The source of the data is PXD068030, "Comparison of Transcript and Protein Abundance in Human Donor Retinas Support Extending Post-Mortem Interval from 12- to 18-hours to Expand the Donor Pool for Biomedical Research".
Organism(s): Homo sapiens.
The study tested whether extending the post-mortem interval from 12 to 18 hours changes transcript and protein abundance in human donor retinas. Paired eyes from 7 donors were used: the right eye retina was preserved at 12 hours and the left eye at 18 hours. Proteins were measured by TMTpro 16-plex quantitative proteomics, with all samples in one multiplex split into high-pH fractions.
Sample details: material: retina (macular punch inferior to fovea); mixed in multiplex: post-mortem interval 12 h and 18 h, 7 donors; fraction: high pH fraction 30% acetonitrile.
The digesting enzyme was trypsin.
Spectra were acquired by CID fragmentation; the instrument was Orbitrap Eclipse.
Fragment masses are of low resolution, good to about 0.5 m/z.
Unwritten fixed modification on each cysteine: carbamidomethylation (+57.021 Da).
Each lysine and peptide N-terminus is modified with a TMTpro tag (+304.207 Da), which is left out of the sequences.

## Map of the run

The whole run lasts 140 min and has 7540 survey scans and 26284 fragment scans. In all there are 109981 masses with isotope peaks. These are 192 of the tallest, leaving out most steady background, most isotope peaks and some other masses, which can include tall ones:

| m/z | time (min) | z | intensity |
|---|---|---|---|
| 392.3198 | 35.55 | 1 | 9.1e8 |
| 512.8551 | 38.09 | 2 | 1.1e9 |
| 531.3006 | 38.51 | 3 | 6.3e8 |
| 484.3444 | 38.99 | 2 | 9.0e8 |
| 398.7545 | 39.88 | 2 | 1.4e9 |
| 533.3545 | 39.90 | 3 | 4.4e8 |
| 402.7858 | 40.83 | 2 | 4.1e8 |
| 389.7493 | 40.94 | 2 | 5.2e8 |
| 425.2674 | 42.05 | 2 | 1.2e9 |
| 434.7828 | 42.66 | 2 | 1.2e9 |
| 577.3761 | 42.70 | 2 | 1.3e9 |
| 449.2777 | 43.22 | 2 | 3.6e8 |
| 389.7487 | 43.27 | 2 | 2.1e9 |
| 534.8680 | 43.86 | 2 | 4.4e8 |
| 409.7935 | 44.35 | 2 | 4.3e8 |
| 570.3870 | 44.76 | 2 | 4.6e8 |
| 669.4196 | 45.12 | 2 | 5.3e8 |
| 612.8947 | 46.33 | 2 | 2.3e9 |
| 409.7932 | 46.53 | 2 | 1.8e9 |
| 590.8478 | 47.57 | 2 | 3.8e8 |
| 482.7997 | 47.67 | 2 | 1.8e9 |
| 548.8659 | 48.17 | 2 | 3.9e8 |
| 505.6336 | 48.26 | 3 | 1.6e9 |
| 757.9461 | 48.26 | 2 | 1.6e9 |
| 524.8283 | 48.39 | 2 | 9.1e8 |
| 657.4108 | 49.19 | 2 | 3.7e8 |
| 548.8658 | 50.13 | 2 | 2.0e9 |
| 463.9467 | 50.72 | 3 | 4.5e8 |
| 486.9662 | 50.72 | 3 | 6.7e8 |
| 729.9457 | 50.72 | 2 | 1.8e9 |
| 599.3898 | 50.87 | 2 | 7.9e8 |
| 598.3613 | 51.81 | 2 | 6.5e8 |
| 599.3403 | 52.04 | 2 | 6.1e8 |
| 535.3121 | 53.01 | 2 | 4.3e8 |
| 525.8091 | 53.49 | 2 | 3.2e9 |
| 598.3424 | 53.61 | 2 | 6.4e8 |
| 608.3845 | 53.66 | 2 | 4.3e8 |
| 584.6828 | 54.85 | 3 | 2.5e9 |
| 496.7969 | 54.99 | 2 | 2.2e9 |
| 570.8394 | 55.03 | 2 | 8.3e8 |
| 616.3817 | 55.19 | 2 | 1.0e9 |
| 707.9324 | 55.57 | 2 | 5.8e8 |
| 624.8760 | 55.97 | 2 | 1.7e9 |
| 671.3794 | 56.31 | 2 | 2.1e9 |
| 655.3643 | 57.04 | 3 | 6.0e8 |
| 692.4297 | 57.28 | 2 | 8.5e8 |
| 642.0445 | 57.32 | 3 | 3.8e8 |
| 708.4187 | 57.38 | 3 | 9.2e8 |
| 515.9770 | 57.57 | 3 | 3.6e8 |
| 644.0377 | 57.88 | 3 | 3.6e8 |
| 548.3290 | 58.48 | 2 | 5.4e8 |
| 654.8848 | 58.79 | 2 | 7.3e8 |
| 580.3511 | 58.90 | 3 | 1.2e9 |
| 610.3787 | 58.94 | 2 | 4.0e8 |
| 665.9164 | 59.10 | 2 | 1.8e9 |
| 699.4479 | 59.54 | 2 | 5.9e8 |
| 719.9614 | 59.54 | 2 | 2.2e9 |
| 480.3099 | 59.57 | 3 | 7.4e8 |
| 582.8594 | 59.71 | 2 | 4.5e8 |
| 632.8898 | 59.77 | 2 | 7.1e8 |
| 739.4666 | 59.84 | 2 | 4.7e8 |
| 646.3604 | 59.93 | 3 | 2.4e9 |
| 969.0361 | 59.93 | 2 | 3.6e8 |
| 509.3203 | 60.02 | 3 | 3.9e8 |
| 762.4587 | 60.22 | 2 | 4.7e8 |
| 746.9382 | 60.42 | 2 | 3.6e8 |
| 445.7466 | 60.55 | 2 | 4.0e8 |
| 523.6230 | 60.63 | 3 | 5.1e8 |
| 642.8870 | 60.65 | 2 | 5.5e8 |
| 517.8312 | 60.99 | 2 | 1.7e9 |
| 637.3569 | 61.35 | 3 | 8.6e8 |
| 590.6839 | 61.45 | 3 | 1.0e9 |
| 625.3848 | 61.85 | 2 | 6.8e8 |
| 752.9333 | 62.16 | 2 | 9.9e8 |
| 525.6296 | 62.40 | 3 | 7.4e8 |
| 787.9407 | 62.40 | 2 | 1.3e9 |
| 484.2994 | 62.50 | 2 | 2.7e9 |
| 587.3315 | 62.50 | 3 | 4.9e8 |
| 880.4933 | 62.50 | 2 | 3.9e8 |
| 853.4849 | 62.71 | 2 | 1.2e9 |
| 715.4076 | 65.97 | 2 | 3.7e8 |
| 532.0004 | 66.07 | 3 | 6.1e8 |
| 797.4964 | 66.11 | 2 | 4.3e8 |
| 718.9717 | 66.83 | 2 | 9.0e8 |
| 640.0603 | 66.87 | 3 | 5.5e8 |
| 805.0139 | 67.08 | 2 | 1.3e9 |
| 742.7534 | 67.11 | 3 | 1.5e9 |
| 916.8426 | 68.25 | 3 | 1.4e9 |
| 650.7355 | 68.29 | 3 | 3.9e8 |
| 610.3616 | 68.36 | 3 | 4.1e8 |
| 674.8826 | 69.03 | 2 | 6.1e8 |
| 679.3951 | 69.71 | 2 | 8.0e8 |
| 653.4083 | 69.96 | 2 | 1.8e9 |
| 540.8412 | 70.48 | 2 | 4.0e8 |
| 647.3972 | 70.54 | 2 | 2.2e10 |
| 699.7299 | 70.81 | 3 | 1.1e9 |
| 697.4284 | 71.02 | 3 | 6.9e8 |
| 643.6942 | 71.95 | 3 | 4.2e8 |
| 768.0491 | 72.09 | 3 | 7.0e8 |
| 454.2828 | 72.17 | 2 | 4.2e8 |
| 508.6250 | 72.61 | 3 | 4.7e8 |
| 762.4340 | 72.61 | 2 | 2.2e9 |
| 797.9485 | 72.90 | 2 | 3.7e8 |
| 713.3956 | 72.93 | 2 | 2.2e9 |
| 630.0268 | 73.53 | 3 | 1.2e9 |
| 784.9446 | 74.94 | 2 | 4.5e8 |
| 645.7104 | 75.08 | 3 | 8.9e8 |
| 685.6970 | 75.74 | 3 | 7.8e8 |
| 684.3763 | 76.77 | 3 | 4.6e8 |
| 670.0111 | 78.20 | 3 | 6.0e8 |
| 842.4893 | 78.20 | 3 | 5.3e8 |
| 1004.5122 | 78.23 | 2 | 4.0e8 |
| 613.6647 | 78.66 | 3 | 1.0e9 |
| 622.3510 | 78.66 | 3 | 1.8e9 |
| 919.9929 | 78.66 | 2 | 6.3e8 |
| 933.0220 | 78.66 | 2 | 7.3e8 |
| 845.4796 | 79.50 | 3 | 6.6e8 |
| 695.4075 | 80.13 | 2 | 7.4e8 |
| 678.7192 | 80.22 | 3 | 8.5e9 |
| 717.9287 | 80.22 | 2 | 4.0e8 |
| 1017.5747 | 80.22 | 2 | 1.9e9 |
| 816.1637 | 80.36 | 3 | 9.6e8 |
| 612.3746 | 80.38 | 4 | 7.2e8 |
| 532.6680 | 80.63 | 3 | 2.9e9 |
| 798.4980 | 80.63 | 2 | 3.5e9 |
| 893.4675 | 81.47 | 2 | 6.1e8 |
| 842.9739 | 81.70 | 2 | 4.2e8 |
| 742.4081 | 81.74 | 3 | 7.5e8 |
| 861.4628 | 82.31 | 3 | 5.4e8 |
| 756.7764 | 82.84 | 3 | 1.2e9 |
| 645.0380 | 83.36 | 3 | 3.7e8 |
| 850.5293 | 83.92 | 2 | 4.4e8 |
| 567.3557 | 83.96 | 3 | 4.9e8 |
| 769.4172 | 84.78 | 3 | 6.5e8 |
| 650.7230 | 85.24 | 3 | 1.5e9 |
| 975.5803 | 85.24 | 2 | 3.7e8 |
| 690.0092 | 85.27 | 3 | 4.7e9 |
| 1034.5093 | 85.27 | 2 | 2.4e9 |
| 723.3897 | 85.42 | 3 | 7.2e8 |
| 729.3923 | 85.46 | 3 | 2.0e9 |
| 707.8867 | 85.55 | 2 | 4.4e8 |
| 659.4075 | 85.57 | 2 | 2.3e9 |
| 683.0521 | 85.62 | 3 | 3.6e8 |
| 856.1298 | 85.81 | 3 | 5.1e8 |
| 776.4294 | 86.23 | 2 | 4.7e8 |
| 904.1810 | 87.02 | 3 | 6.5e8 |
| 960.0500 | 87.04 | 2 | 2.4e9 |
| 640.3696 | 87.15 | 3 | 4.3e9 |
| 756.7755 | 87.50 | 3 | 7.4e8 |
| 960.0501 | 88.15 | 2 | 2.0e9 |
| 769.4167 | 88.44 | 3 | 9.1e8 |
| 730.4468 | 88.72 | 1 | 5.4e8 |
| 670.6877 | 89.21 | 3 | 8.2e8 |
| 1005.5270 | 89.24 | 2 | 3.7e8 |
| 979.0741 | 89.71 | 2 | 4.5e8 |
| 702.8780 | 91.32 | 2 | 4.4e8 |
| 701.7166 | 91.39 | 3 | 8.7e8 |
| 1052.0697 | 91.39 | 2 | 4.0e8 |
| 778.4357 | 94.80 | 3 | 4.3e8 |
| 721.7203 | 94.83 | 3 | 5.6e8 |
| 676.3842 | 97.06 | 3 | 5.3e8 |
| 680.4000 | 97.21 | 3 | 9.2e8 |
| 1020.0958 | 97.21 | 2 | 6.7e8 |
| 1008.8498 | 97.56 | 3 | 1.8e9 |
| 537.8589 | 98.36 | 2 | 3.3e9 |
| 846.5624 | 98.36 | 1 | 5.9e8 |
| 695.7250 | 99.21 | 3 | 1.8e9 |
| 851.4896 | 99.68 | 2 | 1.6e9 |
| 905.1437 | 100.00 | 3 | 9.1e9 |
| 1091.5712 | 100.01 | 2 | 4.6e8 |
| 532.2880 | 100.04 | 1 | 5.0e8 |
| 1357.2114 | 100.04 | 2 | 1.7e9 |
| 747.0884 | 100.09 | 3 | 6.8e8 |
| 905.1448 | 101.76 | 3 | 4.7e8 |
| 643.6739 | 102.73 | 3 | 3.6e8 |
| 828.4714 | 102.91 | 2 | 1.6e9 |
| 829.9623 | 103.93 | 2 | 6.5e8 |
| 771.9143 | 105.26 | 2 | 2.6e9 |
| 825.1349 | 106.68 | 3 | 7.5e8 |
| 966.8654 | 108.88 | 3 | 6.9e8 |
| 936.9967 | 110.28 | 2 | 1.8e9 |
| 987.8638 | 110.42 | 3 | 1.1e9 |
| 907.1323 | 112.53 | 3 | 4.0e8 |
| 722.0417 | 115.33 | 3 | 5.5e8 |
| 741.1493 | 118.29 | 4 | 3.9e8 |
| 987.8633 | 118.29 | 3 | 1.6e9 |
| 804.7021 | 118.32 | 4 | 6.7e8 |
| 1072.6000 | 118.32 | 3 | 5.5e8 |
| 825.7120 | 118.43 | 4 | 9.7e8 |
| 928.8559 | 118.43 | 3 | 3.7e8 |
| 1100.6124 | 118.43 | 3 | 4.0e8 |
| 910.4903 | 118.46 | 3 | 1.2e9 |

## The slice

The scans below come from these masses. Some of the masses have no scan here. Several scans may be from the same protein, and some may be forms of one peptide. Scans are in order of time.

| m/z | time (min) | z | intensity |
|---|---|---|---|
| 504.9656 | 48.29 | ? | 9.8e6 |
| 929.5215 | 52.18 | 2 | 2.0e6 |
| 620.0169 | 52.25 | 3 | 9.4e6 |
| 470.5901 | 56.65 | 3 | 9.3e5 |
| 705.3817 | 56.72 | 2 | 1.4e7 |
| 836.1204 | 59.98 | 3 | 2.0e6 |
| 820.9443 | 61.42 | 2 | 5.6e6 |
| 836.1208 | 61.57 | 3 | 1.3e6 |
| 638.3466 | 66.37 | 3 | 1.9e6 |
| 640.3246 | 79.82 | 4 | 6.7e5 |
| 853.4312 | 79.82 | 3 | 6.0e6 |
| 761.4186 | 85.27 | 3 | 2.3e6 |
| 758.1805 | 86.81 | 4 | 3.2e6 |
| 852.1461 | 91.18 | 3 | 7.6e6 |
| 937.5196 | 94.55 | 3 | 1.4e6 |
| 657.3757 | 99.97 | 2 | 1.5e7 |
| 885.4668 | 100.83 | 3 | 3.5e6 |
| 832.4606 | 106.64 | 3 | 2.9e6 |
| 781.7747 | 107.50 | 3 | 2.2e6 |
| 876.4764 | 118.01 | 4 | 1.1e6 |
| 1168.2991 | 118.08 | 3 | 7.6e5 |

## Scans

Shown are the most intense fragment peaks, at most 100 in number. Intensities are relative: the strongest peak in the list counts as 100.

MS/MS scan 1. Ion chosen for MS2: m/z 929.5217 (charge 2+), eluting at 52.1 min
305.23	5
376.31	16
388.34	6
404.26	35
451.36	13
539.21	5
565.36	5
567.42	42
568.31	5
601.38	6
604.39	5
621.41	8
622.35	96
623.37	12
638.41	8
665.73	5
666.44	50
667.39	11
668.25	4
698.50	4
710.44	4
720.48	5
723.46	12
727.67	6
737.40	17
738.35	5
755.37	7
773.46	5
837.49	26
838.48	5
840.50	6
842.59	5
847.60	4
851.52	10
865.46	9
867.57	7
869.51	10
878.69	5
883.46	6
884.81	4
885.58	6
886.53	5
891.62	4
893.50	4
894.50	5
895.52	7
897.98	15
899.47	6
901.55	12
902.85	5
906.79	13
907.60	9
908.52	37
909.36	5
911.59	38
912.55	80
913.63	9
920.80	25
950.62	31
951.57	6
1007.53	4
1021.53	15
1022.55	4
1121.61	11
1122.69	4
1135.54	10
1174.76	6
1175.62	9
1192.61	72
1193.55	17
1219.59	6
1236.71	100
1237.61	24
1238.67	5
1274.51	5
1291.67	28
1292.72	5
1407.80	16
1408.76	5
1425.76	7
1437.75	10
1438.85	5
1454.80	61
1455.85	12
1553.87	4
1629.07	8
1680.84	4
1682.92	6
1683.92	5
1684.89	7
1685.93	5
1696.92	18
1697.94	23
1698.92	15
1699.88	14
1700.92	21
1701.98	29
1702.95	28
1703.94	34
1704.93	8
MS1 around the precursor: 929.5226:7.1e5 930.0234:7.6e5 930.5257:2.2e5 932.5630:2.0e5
Sequences that fit: {"VYVGNLGNN[Deamidated]GNK": "confident"}
Ions assigned:
* 376.31 = a1
* 404.26 = b1
* 451.36 = y1
* 565.36 = y2
* 567.42 = b2
* 604.39 = y3-H2O
* 622.35 = y3
* 623.37 = y3 isotope
* 638.41 = a3
* 666.44 = b3
* 667.39 = b3 isotope
* 720.48 = y4-NH3
* 723.46 = b4
* 737.40 = y4
* 738.35 = y4 isotope
* 837.49 = b5
* 838.48 = b5 isotope
* 851.52 = y5
* 908.52 = y6
* 909.36 = y6 isotope
* 920.80 = parent-H2O++
* 950.62 = b6
* 951.57 = b6 isotope
* 1007.53 = b7
* 1021.53 = y7
* 1022.55 = y7 isotope
* 1121.61 = b8
* 1122.69 = b8 isotope
* 1135.54 = y8
* 1175.62 = y9-NH3
* 1192.61 = y9
* 1193.55 = y9 isotope
* 1219.59 = b9-NH3
* 1236.71 = b9
* 1237.61 = b9 isotope
* 1291.67 = y10
* 1292.72 = y10 isotope
* 1407.80 = b11
* 1408.76 = b11 isotope
* 1437.75 = y11-NH3
* 1438.85 = y11-NH3 isotope
* 1454.80 = y11
* 1455.85 = y11 isotope

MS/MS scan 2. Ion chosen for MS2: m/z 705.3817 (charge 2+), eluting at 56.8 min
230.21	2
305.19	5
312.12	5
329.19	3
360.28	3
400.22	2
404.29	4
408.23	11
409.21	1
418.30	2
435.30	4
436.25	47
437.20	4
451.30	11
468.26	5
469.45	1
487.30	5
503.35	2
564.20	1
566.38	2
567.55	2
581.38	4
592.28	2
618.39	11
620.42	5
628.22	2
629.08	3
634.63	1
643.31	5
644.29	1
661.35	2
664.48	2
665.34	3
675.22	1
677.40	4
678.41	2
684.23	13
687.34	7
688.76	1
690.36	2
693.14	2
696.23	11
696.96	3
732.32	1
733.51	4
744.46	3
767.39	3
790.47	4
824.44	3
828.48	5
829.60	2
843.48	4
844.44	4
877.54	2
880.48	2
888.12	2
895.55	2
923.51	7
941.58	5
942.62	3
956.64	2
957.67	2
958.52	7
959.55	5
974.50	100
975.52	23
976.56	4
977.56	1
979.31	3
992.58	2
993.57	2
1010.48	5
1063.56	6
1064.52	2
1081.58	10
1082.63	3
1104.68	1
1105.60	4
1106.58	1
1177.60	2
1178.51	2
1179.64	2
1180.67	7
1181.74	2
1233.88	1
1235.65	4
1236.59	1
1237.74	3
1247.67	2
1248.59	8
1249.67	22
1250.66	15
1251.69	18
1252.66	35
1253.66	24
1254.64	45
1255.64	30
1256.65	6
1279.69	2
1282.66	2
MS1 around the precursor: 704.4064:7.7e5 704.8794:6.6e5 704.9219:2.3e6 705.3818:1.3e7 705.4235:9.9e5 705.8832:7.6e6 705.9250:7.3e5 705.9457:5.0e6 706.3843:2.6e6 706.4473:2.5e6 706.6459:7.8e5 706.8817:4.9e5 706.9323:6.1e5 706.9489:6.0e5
Sequences that fit: {"MPSFGVSAPGR": "confident"}
Ions assigned:
* 312.12 = y3-NH3
* 329.19 = y3
* 400.22 = y4
* 408.23 = a1
* 436.25 = b1
* 437.20 = b1 isotope
* 487.30 = y5
* 592.28 = a3
* 620.42 = b3
* 643.31 = y7
* 644.29 = y7 isotope
* 696.23 = parent-H2O++
* 767.39 = b4
* 790.47 = y8
* 824.44 = b5
* 923.51 = b6
* 974.50 = y10
* 975.52 = y10 isotope
* 992.58 = b7-H2O
* 993.57 = b7-H2O isotope
* 1010.48 = b7
* 1063.56 = b8-H2O
* 1064.52 = b8-H2O isotope
* 1081.58 = b8
* 1082.63 = b8 isotope
* 1235.65 = b10
* 1236.59 = b10 isotope

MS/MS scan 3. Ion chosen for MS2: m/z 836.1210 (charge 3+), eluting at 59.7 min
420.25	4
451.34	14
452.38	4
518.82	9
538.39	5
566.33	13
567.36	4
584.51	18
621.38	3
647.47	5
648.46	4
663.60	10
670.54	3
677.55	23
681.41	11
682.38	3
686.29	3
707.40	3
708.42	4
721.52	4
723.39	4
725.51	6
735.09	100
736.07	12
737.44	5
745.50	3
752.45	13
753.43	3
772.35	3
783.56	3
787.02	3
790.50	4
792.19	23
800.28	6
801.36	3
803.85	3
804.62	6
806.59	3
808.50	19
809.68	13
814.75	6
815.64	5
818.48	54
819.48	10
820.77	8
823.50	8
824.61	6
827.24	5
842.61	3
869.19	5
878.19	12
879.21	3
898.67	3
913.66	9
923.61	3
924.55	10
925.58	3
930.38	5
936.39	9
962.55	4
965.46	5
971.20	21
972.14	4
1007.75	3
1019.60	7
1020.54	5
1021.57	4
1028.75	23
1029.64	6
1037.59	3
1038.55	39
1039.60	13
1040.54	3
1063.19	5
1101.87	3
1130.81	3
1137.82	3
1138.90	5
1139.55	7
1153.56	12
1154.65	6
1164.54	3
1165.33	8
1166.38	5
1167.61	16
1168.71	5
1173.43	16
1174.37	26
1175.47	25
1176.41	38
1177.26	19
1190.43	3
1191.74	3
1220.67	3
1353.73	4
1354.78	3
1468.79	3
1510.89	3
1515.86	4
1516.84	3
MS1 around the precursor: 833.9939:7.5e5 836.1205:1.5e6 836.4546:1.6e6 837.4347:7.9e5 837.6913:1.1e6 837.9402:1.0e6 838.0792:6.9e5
Sequences that fit: {"KLGEMWN[Deamidated]NTAADDK": "confident"}
Ions assigned:
* 451.34 = y1
* 452.38 = y1 isotope
* 518.82 = b4++
* 566.33 = y2
* 567.36 = y2 isotope
* 584.51 = b5++
* 670.54 = y9++
* 677.55 = b6++
* 681.41 = y3
* 682.38 = y3 isotope
* 735.09 = b7++
* 737.44 = b1
* 752.45 = y4
* 753.43 = y4 isotope
* 792.19 = b8++
* 823.50 = y5
* 842.61 = b9++
* 878.19 = b10++
* 913.66 = b11++
* 924.55 = y6
* 925.58 = y6 isotope
* 971.20 = b12++
* 1028.75 = b13++
* 1038.55 = y7
* 1039.60 = y7 isotope
* 1153.56 = y8
* 1154.65 = y8 isotope
* 1167.61 = b5
* 1168.71 = b5 isotope
* 1353.73 = b6
* 1354.78 = b6 isotope
* 1468.79 = b7

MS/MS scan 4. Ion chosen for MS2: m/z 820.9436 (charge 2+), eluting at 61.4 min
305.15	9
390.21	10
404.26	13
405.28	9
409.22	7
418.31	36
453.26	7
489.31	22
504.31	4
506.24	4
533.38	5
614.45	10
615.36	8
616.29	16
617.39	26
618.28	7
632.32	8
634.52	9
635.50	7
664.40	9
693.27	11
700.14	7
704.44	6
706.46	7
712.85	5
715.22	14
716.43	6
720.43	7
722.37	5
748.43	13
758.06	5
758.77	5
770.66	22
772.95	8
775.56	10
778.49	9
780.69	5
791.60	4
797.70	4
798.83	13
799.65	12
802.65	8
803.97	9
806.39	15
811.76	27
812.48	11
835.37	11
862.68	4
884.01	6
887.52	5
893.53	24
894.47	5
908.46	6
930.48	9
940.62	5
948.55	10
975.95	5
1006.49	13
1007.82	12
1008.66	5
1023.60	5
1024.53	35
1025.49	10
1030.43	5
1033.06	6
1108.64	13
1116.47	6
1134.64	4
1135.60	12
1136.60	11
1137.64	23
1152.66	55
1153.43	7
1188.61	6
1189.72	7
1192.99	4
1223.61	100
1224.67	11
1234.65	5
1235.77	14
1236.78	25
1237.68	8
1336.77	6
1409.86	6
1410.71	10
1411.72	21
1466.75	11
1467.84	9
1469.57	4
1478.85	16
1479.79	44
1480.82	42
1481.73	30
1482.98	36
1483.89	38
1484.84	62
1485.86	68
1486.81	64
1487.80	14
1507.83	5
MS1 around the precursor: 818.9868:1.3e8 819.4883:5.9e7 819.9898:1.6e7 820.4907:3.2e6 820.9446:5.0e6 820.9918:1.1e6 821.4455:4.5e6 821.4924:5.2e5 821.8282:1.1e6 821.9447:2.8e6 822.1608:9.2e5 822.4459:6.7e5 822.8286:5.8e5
Sequences that fit: {"LAQMSICSSLAR": "confident"}
Ions assigned:
* 390.21 = a1
* 418.31 = b1
* 489.31 = b2
* 533.38 = y5
* 617.39 = b3
* 618.28 = b3 isotope
* 693.27 = y6
* 720.43 = a4
* 748.43 = b4
* 806.39 = y7
* 811.76 = parent-H2O++
* 835.37 = b5
* 893.53 = y8
* 894.47 = y8 isotope
* 930.48 = b6-H2O
* 948.55 = b6
* 1006.49 = y9-H2O
* 1024.53 = y9
* 1025.49 = y9 isotope
* 1108.64 = b7
* 1134.64 = y10-H2O
* 1152.66 = y10
* 1223.61 = y11
* 1224.67 = y11 isotope
* 1466.75 = b11
* 1467.84 = b11 isotope

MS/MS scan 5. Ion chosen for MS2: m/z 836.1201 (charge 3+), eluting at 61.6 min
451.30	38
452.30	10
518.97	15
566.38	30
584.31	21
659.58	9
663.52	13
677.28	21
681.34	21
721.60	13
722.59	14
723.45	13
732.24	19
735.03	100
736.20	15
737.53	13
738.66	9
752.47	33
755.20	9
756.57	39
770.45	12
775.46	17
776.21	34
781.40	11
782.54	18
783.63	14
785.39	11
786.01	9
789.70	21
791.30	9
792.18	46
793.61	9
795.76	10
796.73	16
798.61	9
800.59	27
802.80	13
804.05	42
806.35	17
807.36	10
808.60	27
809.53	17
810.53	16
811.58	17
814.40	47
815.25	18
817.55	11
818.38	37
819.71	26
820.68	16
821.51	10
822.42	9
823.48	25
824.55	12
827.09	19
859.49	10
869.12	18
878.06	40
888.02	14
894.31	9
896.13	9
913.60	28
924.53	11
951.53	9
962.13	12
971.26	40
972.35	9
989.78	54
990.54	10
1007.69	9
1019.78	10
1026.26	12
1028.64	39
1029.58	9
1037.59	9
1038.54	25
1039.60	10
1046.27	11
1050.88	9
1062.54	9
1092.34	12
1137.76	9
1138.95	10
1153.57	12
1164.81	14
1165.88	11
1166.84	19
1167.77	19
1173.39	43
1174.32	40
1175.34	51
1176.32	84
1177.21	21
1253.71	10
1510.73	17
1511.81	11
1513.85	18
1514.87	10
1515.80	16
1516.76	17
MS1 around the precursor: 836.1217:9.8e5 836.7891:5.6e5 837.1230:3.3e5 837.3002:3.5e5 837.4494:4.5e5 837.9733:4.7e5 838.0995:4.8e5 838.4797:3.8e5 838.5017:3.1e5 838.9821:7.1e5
Same precursor as scan 3, but 2 min later. The peaks in common include scan 3's y1, y2, y3, y4, y5, y6, y7 and y8.
Sequences that fit: {"KLGEMWN[Deamidated]NTAADDK": "fairly confident", "KLGEMWNN[Deamidated]TAADDK": "doubtful"}
Ions assigned (top candidate):
* 451.30 = y1
* 452.30 = y1 isotope
* 518.97 = b4++
* 566.38 = y2
* 681.34 = y3
* 735.03 = b7++
* 737.53 = b1
* 752.47 = y4
* 792.18 = b8++
* 800.59 = y11++
* 823.48 = y5
* 824.55 = y5 isotope
* 878.06 = b10++
* 913.60 = b11++
* 924.53 = y6
* 971.26 = b12++
* 1028.64 = b13++
* 1038.54 = y7
* 1039.60 = y7 isotope
* 1153.57 = y8

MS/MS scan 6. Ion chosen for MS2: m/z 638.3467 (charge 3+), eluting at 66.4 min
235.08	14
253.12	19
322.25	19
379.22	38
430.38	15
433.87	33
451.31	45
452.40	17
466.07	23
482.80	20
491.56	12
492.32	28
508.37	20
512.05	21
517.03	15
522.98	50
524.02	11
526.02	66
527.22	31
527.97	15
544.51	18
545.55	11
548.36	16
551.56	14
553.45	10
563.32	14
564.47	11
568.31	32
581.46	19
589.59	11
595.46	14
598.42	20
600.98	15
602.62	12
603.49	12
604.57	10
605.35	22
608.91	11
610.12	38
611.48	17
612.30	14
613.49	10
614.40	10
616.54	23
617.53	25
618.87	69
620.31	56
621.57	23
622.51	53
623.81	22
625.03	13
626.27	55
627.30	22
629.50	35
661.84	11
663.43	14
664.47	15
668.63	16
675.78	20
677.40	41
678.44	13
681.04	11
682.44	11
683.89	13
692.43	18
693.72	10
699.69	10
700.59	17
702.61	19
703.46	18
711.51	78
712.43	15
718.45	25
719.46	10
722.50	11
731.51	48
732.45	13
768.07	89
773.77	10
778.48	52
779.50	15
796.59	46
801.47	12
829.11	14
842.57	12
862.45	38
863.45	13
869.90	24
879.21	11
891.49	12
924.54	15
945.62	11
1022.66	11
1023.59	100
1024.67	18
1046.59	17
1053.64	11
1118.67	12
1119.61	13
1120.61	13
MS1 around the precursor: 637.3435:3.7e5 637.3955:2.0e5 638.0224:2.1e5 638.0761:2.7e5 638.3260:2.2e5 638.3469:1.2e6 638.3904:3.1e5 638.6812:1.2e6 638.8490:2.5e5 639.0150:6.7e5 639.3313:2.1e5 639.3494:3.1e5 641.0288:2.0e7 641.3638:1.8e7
Sequences that fit: {"NSVISGCITGGAIGFR": "confident"}
Ions assigned:
* 322.25 = y2
* 379.22 = y3
* 492.32 = y4
* 563.32 = y5
* 568.31 = b8++
* 598.42 = y12++
* 605.35 = b3
* 610.12 = b9-H2O++
* 618.87 = b9++
* 620.31 = y6
* 677.40 = y7
* 678.44 = y7 isotope
* 711.51 = b12++
* 718.45 = b4
* 719.46 = b4 isotope
* 768.07 = b13++
* 778.48 = y8
* 779.50 = y8 isotope
* 796.59 = b14++
* 862.45 = b6
* 863.45 = b6 isotope
* 891.49 = y9

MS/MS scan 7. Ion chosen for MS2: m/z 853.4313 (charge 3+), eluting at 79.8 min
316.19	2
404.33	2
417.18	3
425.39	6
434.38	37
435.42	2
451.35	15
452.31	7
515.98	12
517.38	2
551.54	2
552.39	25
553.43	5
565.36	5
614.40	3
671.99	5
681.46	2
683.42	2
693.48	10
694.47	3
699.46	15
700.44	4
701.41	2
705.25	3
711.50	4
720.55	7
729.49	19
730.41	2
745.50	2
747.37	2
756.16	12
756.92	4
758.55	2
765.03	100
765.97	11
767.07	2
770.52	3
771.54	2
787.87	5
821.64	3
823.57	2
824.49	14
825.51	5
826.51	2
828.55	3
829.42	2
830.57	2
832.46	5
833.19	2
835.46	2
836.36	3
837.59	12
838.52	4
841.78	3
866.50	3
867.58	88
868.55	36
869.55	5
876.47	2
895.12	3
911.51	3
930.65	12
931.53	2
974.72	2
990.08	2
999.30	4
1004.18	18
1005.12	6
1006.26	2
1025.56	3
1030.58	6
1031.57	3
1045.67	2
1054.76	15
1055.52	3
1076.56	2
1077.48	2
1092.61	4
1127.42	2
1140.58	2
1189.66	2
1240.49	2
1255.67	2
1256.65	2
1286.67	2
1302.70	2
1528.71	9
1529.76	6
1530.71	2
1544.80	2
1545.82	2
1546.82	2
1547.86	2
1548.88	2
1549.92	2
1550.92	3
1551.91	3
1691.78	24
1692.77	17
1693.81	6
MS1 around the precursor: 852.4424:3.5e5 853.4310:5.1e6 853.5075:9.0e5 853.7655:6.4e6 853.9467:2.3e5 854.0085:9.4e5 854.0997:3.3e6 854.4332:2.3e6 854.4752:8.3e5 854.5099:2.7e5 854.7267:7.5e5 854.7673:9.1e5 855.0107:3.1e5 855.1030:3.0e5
Sequences that fit: {"FLQMSNDDSDAYPAFTK": "confident"}
Ions assigned:
* 434.38 = y5++
* 451.35 = y1
* 515.98 = y6++
* 552.39 = y2
* 553.43 = y2 isotope
* 565.36 = b2
* 671.99 = b9++
* 681.46 = y3-H2O
* 693.48 = b3
* 694.47 = b3 isotope
* 699.46 = y3
* 700.44 = y3 isotope
* 729.49 = b10++
* 756.16 = b11-H2O++
* 765.03 = b11++
* 770.52 = y4
* 771.54 = y4 isotope
* 824.49 = b4
* 825.51 = b4 isotope
* 837.59 = b12-H2O++
* 867.58 = y5
* 868.55 = y5 isotope
* 895.12 = b13++
* 911.51 = b5
* 930.65 = b14++
* 1004.18 = b15++
* 1025.56 = b6
* 1030.58 = y6
* 1031.57 = y6 isotope
* 1054.76 = b16++
* 1140.58 = b7
* 1255.67 = b8
* 1256.65 = b8 isotope
* 1528.71 = b11
* 1529.76 = b11 isotope
* 1691.78 = b12
* 1692.77 = b12 isotope

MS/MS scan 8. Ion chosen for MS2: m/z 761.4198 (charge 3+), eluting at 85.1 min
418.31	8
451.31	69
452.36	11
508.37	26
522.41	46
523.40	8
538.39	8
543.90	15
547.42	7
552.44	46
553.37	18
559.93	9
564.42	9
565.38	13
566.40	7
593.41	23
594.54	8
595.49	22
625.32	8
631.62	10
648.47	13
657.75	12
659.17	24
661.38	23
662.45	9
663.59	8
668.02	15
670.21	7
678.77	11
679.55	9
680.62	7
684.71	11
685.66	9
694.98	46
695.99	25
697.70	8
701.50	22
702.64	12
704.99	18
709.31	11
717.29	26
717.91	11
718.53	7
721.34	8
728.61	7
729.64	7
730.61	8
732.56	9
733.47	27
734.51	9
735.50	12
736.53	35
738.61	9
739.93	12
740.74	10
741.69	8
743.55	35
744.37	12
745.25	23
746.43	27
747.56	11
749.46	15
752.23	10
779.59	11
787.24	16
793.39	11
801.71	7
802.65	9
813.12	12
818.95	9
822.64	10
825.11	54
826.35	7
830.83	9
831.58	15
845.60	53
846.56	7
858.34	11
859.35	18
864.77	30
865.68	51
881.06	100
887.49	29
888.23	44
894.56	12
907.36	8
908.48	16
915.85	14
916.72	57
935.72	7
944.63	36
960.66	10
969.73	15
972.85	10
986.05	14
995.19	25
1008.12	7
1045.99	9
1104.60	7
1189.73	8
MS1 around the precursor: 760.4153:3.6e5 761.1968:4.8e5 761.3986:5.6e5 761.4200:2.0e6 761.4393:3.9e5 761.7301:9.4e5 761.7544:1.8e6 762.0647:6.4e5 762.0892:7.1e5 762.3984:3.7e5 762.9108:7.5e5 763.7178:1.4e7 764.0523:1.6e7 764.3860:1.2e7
Sequences that fit: {"NFINN[Deamidated]PLAQADWAAK": "leaning", "NFIN[Deamidated]NPLAQADWAAK": "doubtful", "N[Deamidated]FINNPLAQADWAAK": "doubtful"}
Ions assigned (top candidate):
* 451.31 = y1
* 452.36 = y1 isotope
* 522.41 = y2
* 523.40 = y2 isotope
* 547.42 = y7++
* 559.93 = b7++
* 593.41 = y3
* 594.54 = y3 isotope
* 595.49 = b8++
* 661.38 = b3-H2O
* 662.45 = b3-H2O isotope
* 694.98 = b10++
* 743.55 = b11-H2O++
* 779.59 = y4
* 793.39 = b4
* 802.65 = y12++
* 845.60 = b12++
* 881.06 = b13++
* 894.56 = y5
* 908.48 = b5
* 916.72 = b14++
* 1189.73 = b8

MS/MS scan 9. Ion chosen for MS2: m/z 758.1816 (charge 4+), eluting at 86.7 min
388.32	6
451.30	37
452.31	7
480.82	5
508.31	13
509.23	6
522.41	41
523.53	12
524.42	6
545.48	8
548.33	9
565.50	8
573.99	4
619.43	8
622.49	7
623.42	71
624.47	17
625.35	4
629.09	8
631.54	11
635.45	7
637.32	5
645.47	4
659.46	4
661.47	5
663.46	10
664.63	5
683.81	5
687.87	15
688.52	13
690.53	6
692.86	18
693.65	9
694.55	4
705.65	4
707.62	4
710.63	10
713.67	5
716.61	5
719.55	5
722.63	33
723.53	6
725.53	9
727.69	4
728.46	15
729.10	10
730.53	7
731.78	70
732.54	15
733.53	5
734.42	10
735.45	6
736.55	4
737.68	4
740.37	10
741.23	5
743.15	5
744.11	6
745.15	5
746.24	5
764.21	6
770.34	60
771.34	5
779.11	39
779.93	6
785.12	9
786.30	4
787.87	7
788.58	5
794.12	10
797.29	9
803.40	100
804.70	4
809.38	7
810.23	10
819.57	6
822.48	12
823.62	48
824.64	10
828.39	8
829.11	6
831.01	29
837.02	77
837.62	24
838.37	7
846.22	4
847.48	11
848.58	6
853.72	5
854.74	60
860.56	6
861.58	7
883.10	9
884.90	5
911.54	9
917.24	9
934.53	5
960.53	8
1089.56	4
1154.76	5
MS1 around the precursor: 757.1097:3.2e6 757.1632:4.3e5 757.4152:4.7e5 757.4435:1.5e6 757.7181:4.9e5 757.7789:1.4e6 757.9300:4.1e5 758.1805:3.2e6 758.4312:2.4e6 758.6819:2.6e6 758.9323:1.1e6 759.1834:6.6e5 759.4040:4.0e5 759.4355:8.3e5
Sequences that fit: {"LDGAWLEGDLSLADKDVTAK": "confident"}
Ions assigned:
* 451.30 = y1
* 452.31 = y1 isotope
* 522.41 = y2
* 523.53 = y2 isotope
* 623.42 = y3
* 624.47 = y3 isotope
* 631.54 = b9++
* 661.47 = b4
* 687.87 = b10++
* 722.63 = y4 or b11-H2O++
* 728.46 = y8++ or y15+++
* 731.78 = b11++
* 779.11 = b12-H2O++
* 823.62 = b13++
* 828.39 = y10++
* 837.62 = y5
* 847.48 = b5
* 848.58 = b5 isotope
* 960.53 = b6
* 1089.56 = b7

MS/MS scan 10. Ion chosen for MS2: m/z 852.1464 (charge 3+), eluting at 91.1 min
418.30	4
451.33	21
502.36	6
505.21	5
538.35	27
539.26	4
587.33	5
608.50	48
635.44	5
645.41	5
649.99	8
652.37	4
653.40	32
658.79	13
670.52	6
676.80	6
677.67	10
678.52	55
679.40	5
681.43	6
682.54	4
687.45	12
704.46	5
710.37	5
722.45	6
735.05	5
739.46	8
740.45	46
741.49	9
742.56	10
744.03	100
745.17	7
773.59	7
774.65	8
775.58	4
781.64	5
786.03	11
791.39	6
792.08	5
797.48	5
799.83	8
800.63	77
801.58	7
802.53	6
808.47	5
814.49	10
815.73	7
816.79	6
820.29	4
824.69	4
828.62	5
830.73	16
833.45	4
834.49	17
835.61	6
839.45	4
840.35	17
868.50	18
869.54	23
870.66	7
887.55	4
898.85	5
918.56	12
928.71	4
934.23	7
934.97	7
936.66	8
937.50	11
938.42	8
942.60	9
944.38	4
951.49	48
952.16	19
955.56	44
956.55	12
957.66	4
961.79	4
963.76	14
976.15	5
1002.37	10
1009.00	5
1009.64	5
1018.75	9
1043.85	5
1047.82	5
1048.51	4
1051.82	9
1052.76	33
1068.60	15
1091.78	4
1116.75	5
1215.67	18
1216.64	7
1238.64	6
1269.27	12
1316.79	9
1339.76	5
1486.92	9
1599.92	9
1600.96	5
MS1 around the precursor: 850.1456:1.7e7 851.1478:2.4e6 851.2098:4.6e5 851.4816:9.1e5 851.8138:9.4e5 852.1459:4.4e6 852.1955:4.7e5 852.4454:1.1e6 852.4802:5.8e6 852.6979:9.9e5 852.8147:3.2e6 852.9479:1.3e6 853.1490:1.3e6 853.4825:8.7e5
Sequences that fit: {"LQVELDNVTGLLSQSDSK": "confident"}
Ions assigned:
* 418.30 = b1
* 451.33 = y1
* 538.35 = y2
* 539.26 = y2 isotope
* 608.50 = b8++
* 635.44 = y3-H2O
* 645.41 = b3
* 653.40 = y3
* 658.79 = b9++
* 670.52 = y10++
* 678.52 = b10-H2O++
* 687.45 = b10++
* 722.45 = y4-H2O
* 740.45 = y4
* 741.49 = y4 isotope
* 744.03 = b11++
* 800.63 = b12++
* 834.49 = y13++
* 868.50 = y5
* 869.54 = b5-H2O
* 870.66 = b5-H2O isotope
* 887.55 = b5
* 937.50 = y6-H2O
* 938.42 = y6-H2O isotope
* 942.60 = b15-H2O++
* 951.49 = b15++
* 955.56 = y6
* 956.55 = y6 isotope
* 1052.76 = b17++
* 1068.60 = y7
* 1116.75 = b7
* 1215.67 = b8
* 1216.64 = b8 isotope
* 1238.64 = y9
* 1316.79 = b9
* 1339.76 = y10
* 1486.92 = b11
* 1599.92 = b12
* 1600.96 = b12 isotope

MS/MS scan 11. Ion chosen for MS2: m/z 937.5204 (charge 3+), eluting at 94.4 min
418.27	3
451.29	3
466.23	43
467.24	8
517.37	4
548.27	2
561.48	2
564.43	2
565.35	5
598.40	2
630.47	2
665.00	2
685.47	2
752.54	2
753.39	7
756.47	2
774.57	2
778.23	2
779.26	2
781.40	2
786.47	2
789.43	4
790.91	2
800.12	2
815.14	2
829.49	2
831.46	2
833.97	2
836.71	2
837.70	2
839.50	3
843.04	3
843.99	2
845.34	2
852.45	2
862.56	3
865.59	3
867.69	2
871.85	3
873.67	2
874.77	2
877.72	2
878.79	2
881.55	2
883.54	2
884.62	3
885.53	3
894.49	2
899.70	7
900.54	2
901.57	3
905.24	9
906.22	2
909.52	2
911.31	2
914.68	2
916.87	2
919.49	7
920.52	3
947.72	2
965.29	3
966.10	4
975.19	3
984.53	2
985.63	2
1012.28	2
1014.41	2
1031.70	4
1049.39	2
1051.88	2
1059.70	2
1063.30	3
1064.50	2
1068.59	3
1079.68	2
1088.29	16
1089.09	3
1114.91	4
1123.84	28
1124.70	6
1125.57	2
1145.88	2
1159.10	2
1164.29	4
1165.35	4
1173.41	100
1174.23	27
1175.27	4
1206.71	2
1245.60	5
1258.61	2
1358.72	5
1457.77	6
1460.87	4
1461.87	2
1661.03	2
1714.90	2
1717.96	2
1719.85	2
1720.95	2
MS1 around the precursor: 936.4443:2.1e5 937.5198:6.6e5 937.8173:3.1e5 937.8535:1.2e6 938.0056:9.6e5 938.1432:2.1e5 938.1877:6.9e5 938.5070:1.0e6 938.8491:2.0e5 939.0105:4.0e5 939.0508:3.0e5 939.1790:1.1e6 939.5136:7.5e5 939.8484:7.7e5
Sequences that fit: {"LVACAQN[Deamidated]GLEVSLSSLNLAVPPPR": "leaning"}
Ions assigned:
* 418.27 = b1
* 466.23 = y4
* 467.24 = y4 isotope
* 517.37 = b2
* 565.35 = y5
* 1031.70 = b17++
* 1088.29 = b18++
* 1123.84 = b19++
* 1173.41 = b20++
* 1460.87 = b11
* 1461.87 = b11 isotope

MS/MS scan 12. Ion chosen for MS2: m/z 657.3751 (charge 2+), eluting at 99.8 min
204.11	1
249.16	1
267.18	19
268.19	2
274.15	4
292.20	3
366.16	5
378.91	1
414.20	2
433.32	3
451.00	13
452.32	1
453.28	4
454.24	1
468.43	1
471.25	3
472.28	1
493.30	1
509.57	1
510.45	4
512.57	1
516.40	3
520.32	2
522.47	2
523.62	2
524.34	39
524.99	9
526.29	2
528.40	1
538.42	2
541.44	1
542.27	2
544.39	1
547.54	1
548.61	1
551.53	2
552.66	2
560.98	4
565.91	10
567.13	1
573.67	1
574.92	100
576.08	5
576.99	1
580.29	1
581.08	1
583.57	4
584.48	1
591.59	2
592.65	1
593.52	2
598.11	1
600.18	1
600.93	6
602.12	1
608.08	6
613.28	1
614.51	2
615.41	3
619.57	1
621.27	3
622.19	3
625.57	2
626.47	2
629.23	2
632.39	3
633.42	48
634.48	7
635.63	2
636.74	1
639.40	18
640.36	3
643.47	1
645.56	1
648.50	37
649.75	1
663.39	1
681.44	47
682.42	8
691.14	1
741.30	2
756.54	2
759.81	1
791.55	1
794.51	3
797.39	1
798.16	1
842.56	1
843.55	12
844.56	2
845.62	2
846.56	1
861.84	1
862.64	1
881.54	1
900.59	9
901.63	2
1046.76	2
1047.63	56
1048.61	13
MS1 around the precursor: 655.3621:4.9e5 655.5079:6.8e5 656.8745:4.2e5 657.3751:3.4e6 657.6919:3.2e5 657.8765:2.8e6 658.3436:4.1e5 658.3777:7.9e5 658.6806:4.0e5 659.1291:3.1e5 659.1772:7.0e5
Sequences that fit: {"GASLPLGFTF": "confident"}
Ions assigned:
* 267.18 = y2
* 414.20 = y3
* 433.32 = b2
* 453.28 = y4-H2O
* 454.24 = y4-H2O isotope
* 471.25 = y4
* 472.28 = y4 isotope
* 520.32 = b3
* 615.41 = b4-H2O
* 633.42 = b4
* 634.48 = b4 isotope
* 648.50 = parent-H2O++
* 681.44 = y6
* 682.42 = y6 isotope
* 794.51 = y7
* 843.55 = b6
* 844.56 = b6 isotope
* 900.59 = b7
* 901.63 = b7 isotope
* 1047.63 = b8
* 1048.61 = b8 isotope

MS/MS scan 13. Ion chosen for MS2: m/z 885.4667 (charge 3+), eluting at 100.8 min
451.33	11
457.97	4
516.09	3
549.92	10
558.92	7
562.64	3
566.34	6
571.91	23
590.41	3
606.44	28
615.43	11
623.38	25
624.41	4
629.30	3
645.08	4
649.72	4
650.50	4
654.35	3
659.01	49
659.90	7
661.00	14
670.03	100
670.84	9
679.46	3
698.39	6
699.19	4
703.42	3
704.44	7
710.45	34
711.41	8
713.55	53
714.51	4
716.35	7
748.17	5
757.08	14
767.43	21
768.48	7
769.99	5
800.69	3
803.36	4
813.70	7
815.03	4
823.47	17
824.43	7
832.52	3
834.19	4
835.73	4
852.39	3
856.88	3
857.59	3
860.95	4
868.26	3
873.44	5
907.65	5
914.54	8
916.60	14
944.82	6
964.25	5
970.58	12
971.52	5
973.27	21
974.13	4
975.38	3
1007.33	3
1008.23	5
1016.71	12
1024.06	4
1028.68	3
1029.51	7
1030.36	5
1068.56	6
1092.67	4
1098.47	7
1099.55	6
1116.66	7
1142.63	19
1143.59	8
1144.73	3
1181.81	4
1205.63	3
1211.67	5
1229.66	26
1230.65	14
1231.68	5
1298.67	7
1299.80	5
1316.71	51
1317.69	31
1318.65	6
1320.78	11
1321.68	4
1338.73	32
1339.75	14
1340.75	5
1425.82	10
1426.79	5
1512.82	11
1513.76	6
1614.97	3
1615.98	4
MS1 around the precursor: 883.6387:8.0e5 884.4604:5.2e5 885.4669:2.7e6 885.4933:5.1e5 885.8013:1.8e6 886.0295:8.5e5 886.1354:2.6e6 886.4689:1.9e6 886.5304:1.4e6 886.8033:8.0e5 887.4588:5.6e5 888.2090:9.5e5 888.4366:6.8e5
Sequences that fit: {"YDAIFDSLSPVN[Deamidated]GFLSGDK": "fairly confident"}
Ions assigned:
* 451.33 = y1
* 566.34 = y2
* 571.91 = y8++
* 606.44 = y3-NH3 or b8-H2O++
* 615.43 = b8++
* 623.38 = y3
* 624.41 = y3 isotope
* 654.35 = b3
* 659.01 = b9++
* 661.00 = y10-H2O++
* 670.03 = y10++
* 710.45 = y4
* 711.41 = y4 isotope
* 713.55 = y11++
* 757.08 = b11++
* 767.43 = b4
* 768.48 = b4 isotope
* 769.99 = y12++
* 823.47 = y5
* 824.43 = y5 isotope
* 914.54 = b5
* 916.60 = b14++
* 970.58 = y6
* 971.52 = y6 isotope
* 973.27 = b15++
* 1016.71 = b16++
* 1029.51 = b6
* 1030.36 = b6 isotope
* 1116.66 = b7
* 1142.63 = y8
* 1143.59 = y8 isotope
* 1211.67 = b8-H2O
* 1229.66 = b8
* 1230.65 = b8 isotope
* 1298.67 = b9-H2O
* 1299.80 = b9-H2O isotope
* 1316.71 = b9
* 1317.69 = b9 isotope
* 1320.78 = y10-H2O
* 1338.73 = y10
* 1339.75 = y10 isotope
* 1425.82 = y11
* 1426.79 = y11 isotope
* 1512.82 = b11
* 1513.76 = b11 isotope

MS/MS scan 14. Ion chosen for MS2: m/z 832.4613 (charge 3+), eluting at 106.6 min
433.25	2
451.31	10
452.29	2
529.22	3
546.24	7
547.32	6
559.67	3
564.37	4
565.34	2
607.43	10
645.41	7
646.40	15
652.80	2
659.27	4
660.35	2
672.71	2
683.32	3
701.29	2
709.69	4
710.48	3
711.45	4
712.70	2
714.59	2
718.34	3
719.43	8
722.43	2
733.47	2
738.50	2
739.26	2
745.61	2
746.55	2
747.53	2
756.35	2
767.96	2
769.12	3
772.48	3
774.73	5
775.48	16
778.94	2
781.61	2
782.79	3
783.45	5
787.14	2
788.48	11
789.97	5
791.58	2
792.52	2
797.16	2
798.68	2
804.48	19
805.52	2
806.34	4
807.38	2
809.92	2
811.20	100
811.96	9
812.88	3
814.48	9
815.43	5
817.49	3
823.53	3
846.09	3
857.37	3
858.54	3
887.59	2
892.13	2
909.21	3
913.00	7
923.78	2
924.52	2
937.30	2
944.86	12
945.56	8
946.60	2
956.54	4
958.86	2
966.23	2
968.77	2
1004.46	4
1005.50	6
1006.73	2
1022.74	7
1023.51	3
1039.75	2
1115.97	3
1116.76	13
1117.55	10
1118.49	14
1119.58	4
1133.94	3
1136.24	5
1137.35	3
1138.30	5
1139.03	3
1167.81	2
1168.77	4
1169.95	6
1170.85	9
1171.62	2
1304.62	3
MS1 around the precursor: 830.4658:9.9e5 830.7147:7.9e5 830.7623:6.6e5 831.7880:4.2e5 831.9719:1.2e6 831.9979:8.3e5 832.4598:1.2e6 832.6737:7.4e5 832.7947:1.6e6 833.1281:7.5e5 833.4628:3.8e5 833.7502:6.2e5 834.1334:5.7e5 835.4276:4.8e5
Sequences that fit: unknown

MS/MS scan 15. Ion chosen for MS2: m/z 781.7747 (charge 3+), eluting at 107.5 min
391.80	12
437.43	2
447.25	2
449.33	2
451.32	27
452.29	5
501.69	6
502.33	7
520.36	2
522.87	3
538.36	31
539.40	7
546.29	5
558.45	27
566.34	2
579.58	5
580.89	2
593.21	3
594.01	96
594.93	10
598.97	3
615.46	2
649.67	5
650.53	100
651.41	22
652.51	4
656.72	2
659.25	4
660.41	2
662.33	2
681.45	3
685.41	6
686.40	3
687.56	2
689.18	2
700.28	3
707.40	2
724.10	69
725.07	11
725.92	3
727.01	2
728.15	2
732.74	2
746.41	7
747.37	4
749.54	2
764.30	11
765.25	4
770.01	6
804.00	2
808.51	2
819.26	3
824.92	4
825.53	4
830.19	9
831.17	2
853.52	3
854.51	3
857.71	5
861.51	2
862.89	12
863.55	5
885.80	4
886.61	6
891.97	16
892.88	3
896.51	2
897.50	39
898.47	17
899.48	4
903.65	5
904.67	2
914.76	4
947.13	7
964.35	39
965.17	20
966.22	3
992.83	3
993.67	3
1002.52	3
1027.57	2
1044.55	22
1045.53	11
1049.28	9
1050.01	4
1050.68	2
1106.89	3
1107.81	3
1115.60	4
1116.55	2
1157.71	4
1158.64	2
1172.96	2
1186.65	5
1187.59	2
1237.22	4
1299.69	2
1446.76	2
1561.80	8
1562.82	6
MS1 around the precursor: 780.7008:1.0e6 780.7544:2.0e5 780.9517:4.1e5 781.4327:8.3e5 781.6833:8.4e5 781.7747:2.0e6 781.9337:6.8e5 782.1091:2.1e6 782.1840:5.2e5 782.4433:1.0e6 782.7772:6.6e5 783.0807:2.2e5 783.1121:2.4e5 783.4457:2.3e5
Sequences that fit: {"GPLTEAELALFDPFSK": "confident"}
Ions assigned:
* 391.80 = y4++
* 451.32 = y1
* 452.29 = y1 isotope
* 520.36 = y2-H2O
* 538.36 = y2
* 539.40 = y2 isotope
* 558.45 = b8++
* 594.01 = b9++
* 650.53 = b10++
* 685.41 = y3
* 686.40 = y3 isotope
* 724.10 = b11++
* 830.19 = b13++
* 886.61 = y13++
* 897.50 = y5
* 898.47 = y5 isotope
* 1002.52 = b7
* 1044.55 = y6
* 1045.53 = y6 isotope
* 1115.60 = b8
* 1116.55 = b8 isotope
* 1157.71 = y7
* 1158.64 = y7 isotope
* 1186.65 = b9
* 1187.59 = b9 isotope
* 1299.69 = b10
* 1446.76 = b11
* 1561.80 = b12
* 1562.82 = b12 isotope

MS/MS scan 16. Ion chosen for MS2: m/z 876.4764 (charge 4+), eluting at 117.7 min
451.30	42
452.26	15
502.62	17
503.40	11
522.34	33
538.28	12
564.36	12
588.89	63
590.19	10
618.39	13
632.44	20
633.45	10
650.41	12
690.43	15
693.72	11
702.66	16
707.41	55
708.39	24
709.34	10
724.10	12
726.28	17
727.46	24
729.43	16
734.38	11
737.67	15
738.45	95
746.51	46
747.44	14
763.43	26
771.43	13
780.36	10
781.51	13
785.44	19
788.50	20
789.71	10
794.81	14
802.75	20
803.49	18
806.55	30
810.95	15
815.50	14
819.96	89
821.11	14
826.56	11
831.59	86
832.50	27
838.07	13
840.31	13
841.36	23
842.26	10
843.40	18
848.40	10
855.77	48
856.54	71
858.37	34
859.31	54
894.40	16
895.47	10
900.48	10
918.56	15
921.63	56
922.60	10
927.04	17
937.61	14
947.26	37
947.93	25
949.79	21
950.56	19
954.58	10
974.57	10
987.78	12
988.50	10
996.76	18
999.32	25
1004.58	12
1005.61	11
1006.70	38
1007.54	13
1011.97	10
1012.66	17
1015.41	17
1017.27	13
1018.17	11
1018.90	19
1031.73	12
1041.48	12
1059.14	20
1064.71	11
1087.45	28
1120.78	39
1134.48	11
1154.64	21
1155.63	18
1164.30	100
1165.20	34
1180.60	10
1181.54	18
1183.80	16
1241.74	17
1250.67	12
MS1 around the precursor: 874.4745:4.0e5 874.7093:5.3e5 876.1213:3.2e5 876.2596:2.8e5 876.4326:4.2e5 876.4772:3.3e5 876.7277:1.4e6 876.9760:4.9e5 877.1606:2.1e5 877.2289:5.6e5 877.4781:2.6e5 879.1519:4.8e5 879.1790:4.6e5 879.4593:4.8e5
Sequences that fit: {"LAEEFFLSTEGTVLGLDLSGDPTVGQAK": "confident"}
Ions assigned:
* 451.30 = y1
* 452.26 = y1 isotope
* 522.34 = y2
* 588.89 = y9++
* 618.39 = b3
* 650.41 = y3
* 707.41 = y4
* 708.39 = y4 isotope
* 729.43 = b4-H2O
* 746.51 = y12++
* 806.55 = y5
* 831.59 = y14++
* 894.40 = b5
* 895.47 = b5 isotope
* 921.63 = b14++
* 937.61 = y16++
* 1004.58 = y7
* 1006.70 = b16++
* 1041.48 = b6
* 1120.78 = b18++
* 1154.64 = b7
* 1155.63 = b7 isotope
* 1164.30 = b19++
* 1241.74 = b8

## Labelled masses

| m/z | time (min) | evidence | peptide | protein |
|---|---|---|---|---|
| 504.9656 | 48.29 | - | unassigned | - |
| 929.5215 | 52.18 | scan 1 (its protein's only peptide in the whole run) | VYVGNLGNN[Deamidated]GNK | SRSF3 (rests on one peptide) |
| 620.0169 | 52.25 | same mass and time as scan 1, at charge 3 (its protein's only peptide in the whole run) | VYVGNLGNN[Deamidated]GNK | SRSF3 (rests on one peptide) |
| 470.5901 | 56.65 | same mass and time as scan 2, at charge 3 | MPSFGVSAPGR | AHNAK2 |
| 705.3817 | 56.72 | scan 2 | MPSFGVSAPGR | AHNAK2 |
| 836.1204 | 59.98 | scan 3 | KLGEMWN[Deamidated]NTAADDK | HMGB1 (or a close relative) |
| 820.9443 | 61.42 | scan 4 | LAQMSICSSLAR | BPNT1 |
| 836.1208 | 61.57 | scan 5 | KLGEMWN[Deamidated]NTAADDK (site uncertain) | HMGB1 (or a close relative) |
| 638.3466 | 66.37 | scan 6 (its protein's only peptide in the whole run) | NSVISGCITGGAIGFR | TIMM22 (rests on one peptide) |
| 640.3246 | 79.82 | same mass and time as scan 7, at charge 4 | FLQMSNDDSDAYPAFTK | OGDHL |
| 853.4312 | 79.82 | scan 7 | FLQMSNDDSDAYPAFTK | OGDHL |
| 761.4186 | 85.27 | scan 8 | NFINN[Deamidated]PLAQADWAAK (site uncertain) | MYH9 |
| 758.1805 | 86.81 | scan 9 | LDGAWLEGDLSLADKDVTAK | AHNAK2 |
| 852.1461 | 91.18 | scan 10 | LQVELDNVTGLLSQSDSK | MYH9 |
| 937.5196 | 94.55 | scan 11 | LVACAQN[Deamidated]GLEVSLSSLNLAVPPPR (uncertain) | EPS15, if the peptide is right |
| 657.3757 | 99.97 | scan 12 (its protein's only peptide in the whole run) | GASLPLGFTF | HKDC1 (rests on one peptide) |
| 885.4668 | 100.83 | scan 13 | YDAIFDSLSPVN[Deamidated]GFLSGDK | EPS15 |
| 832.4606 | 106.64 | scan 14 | unassigned | - |
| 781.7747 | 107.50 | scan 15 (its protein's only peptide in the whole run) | GPLTEAELALFDPFSK | SNX15 (rests on one peptide) |
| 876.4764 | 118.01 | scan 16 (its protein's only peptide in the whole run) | LAEEFFLSTEGTVLGLDLSGDPTVGQAK | MAPDA (rests on one peptide) |
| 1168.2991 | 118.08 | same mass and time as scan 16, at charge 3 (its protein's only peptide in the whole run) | LAEEFFLSTEGTVLGLDLSGDPTVGQAK | MAPDA (rests on one peptide) |

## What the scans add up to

- Scans 2 and 9: 2 peptides of Protein AHNAK2 (AHNAK2, Q8IVF2). These scans cover residues 975-994 and 1995-2005 of its 5795 residues.
- Scans 8 and 10: 2 peptides of Myosin-9 (MYH9, P35579). These scans cover residues 15-29 and 1278-1295 of its 1960 residues.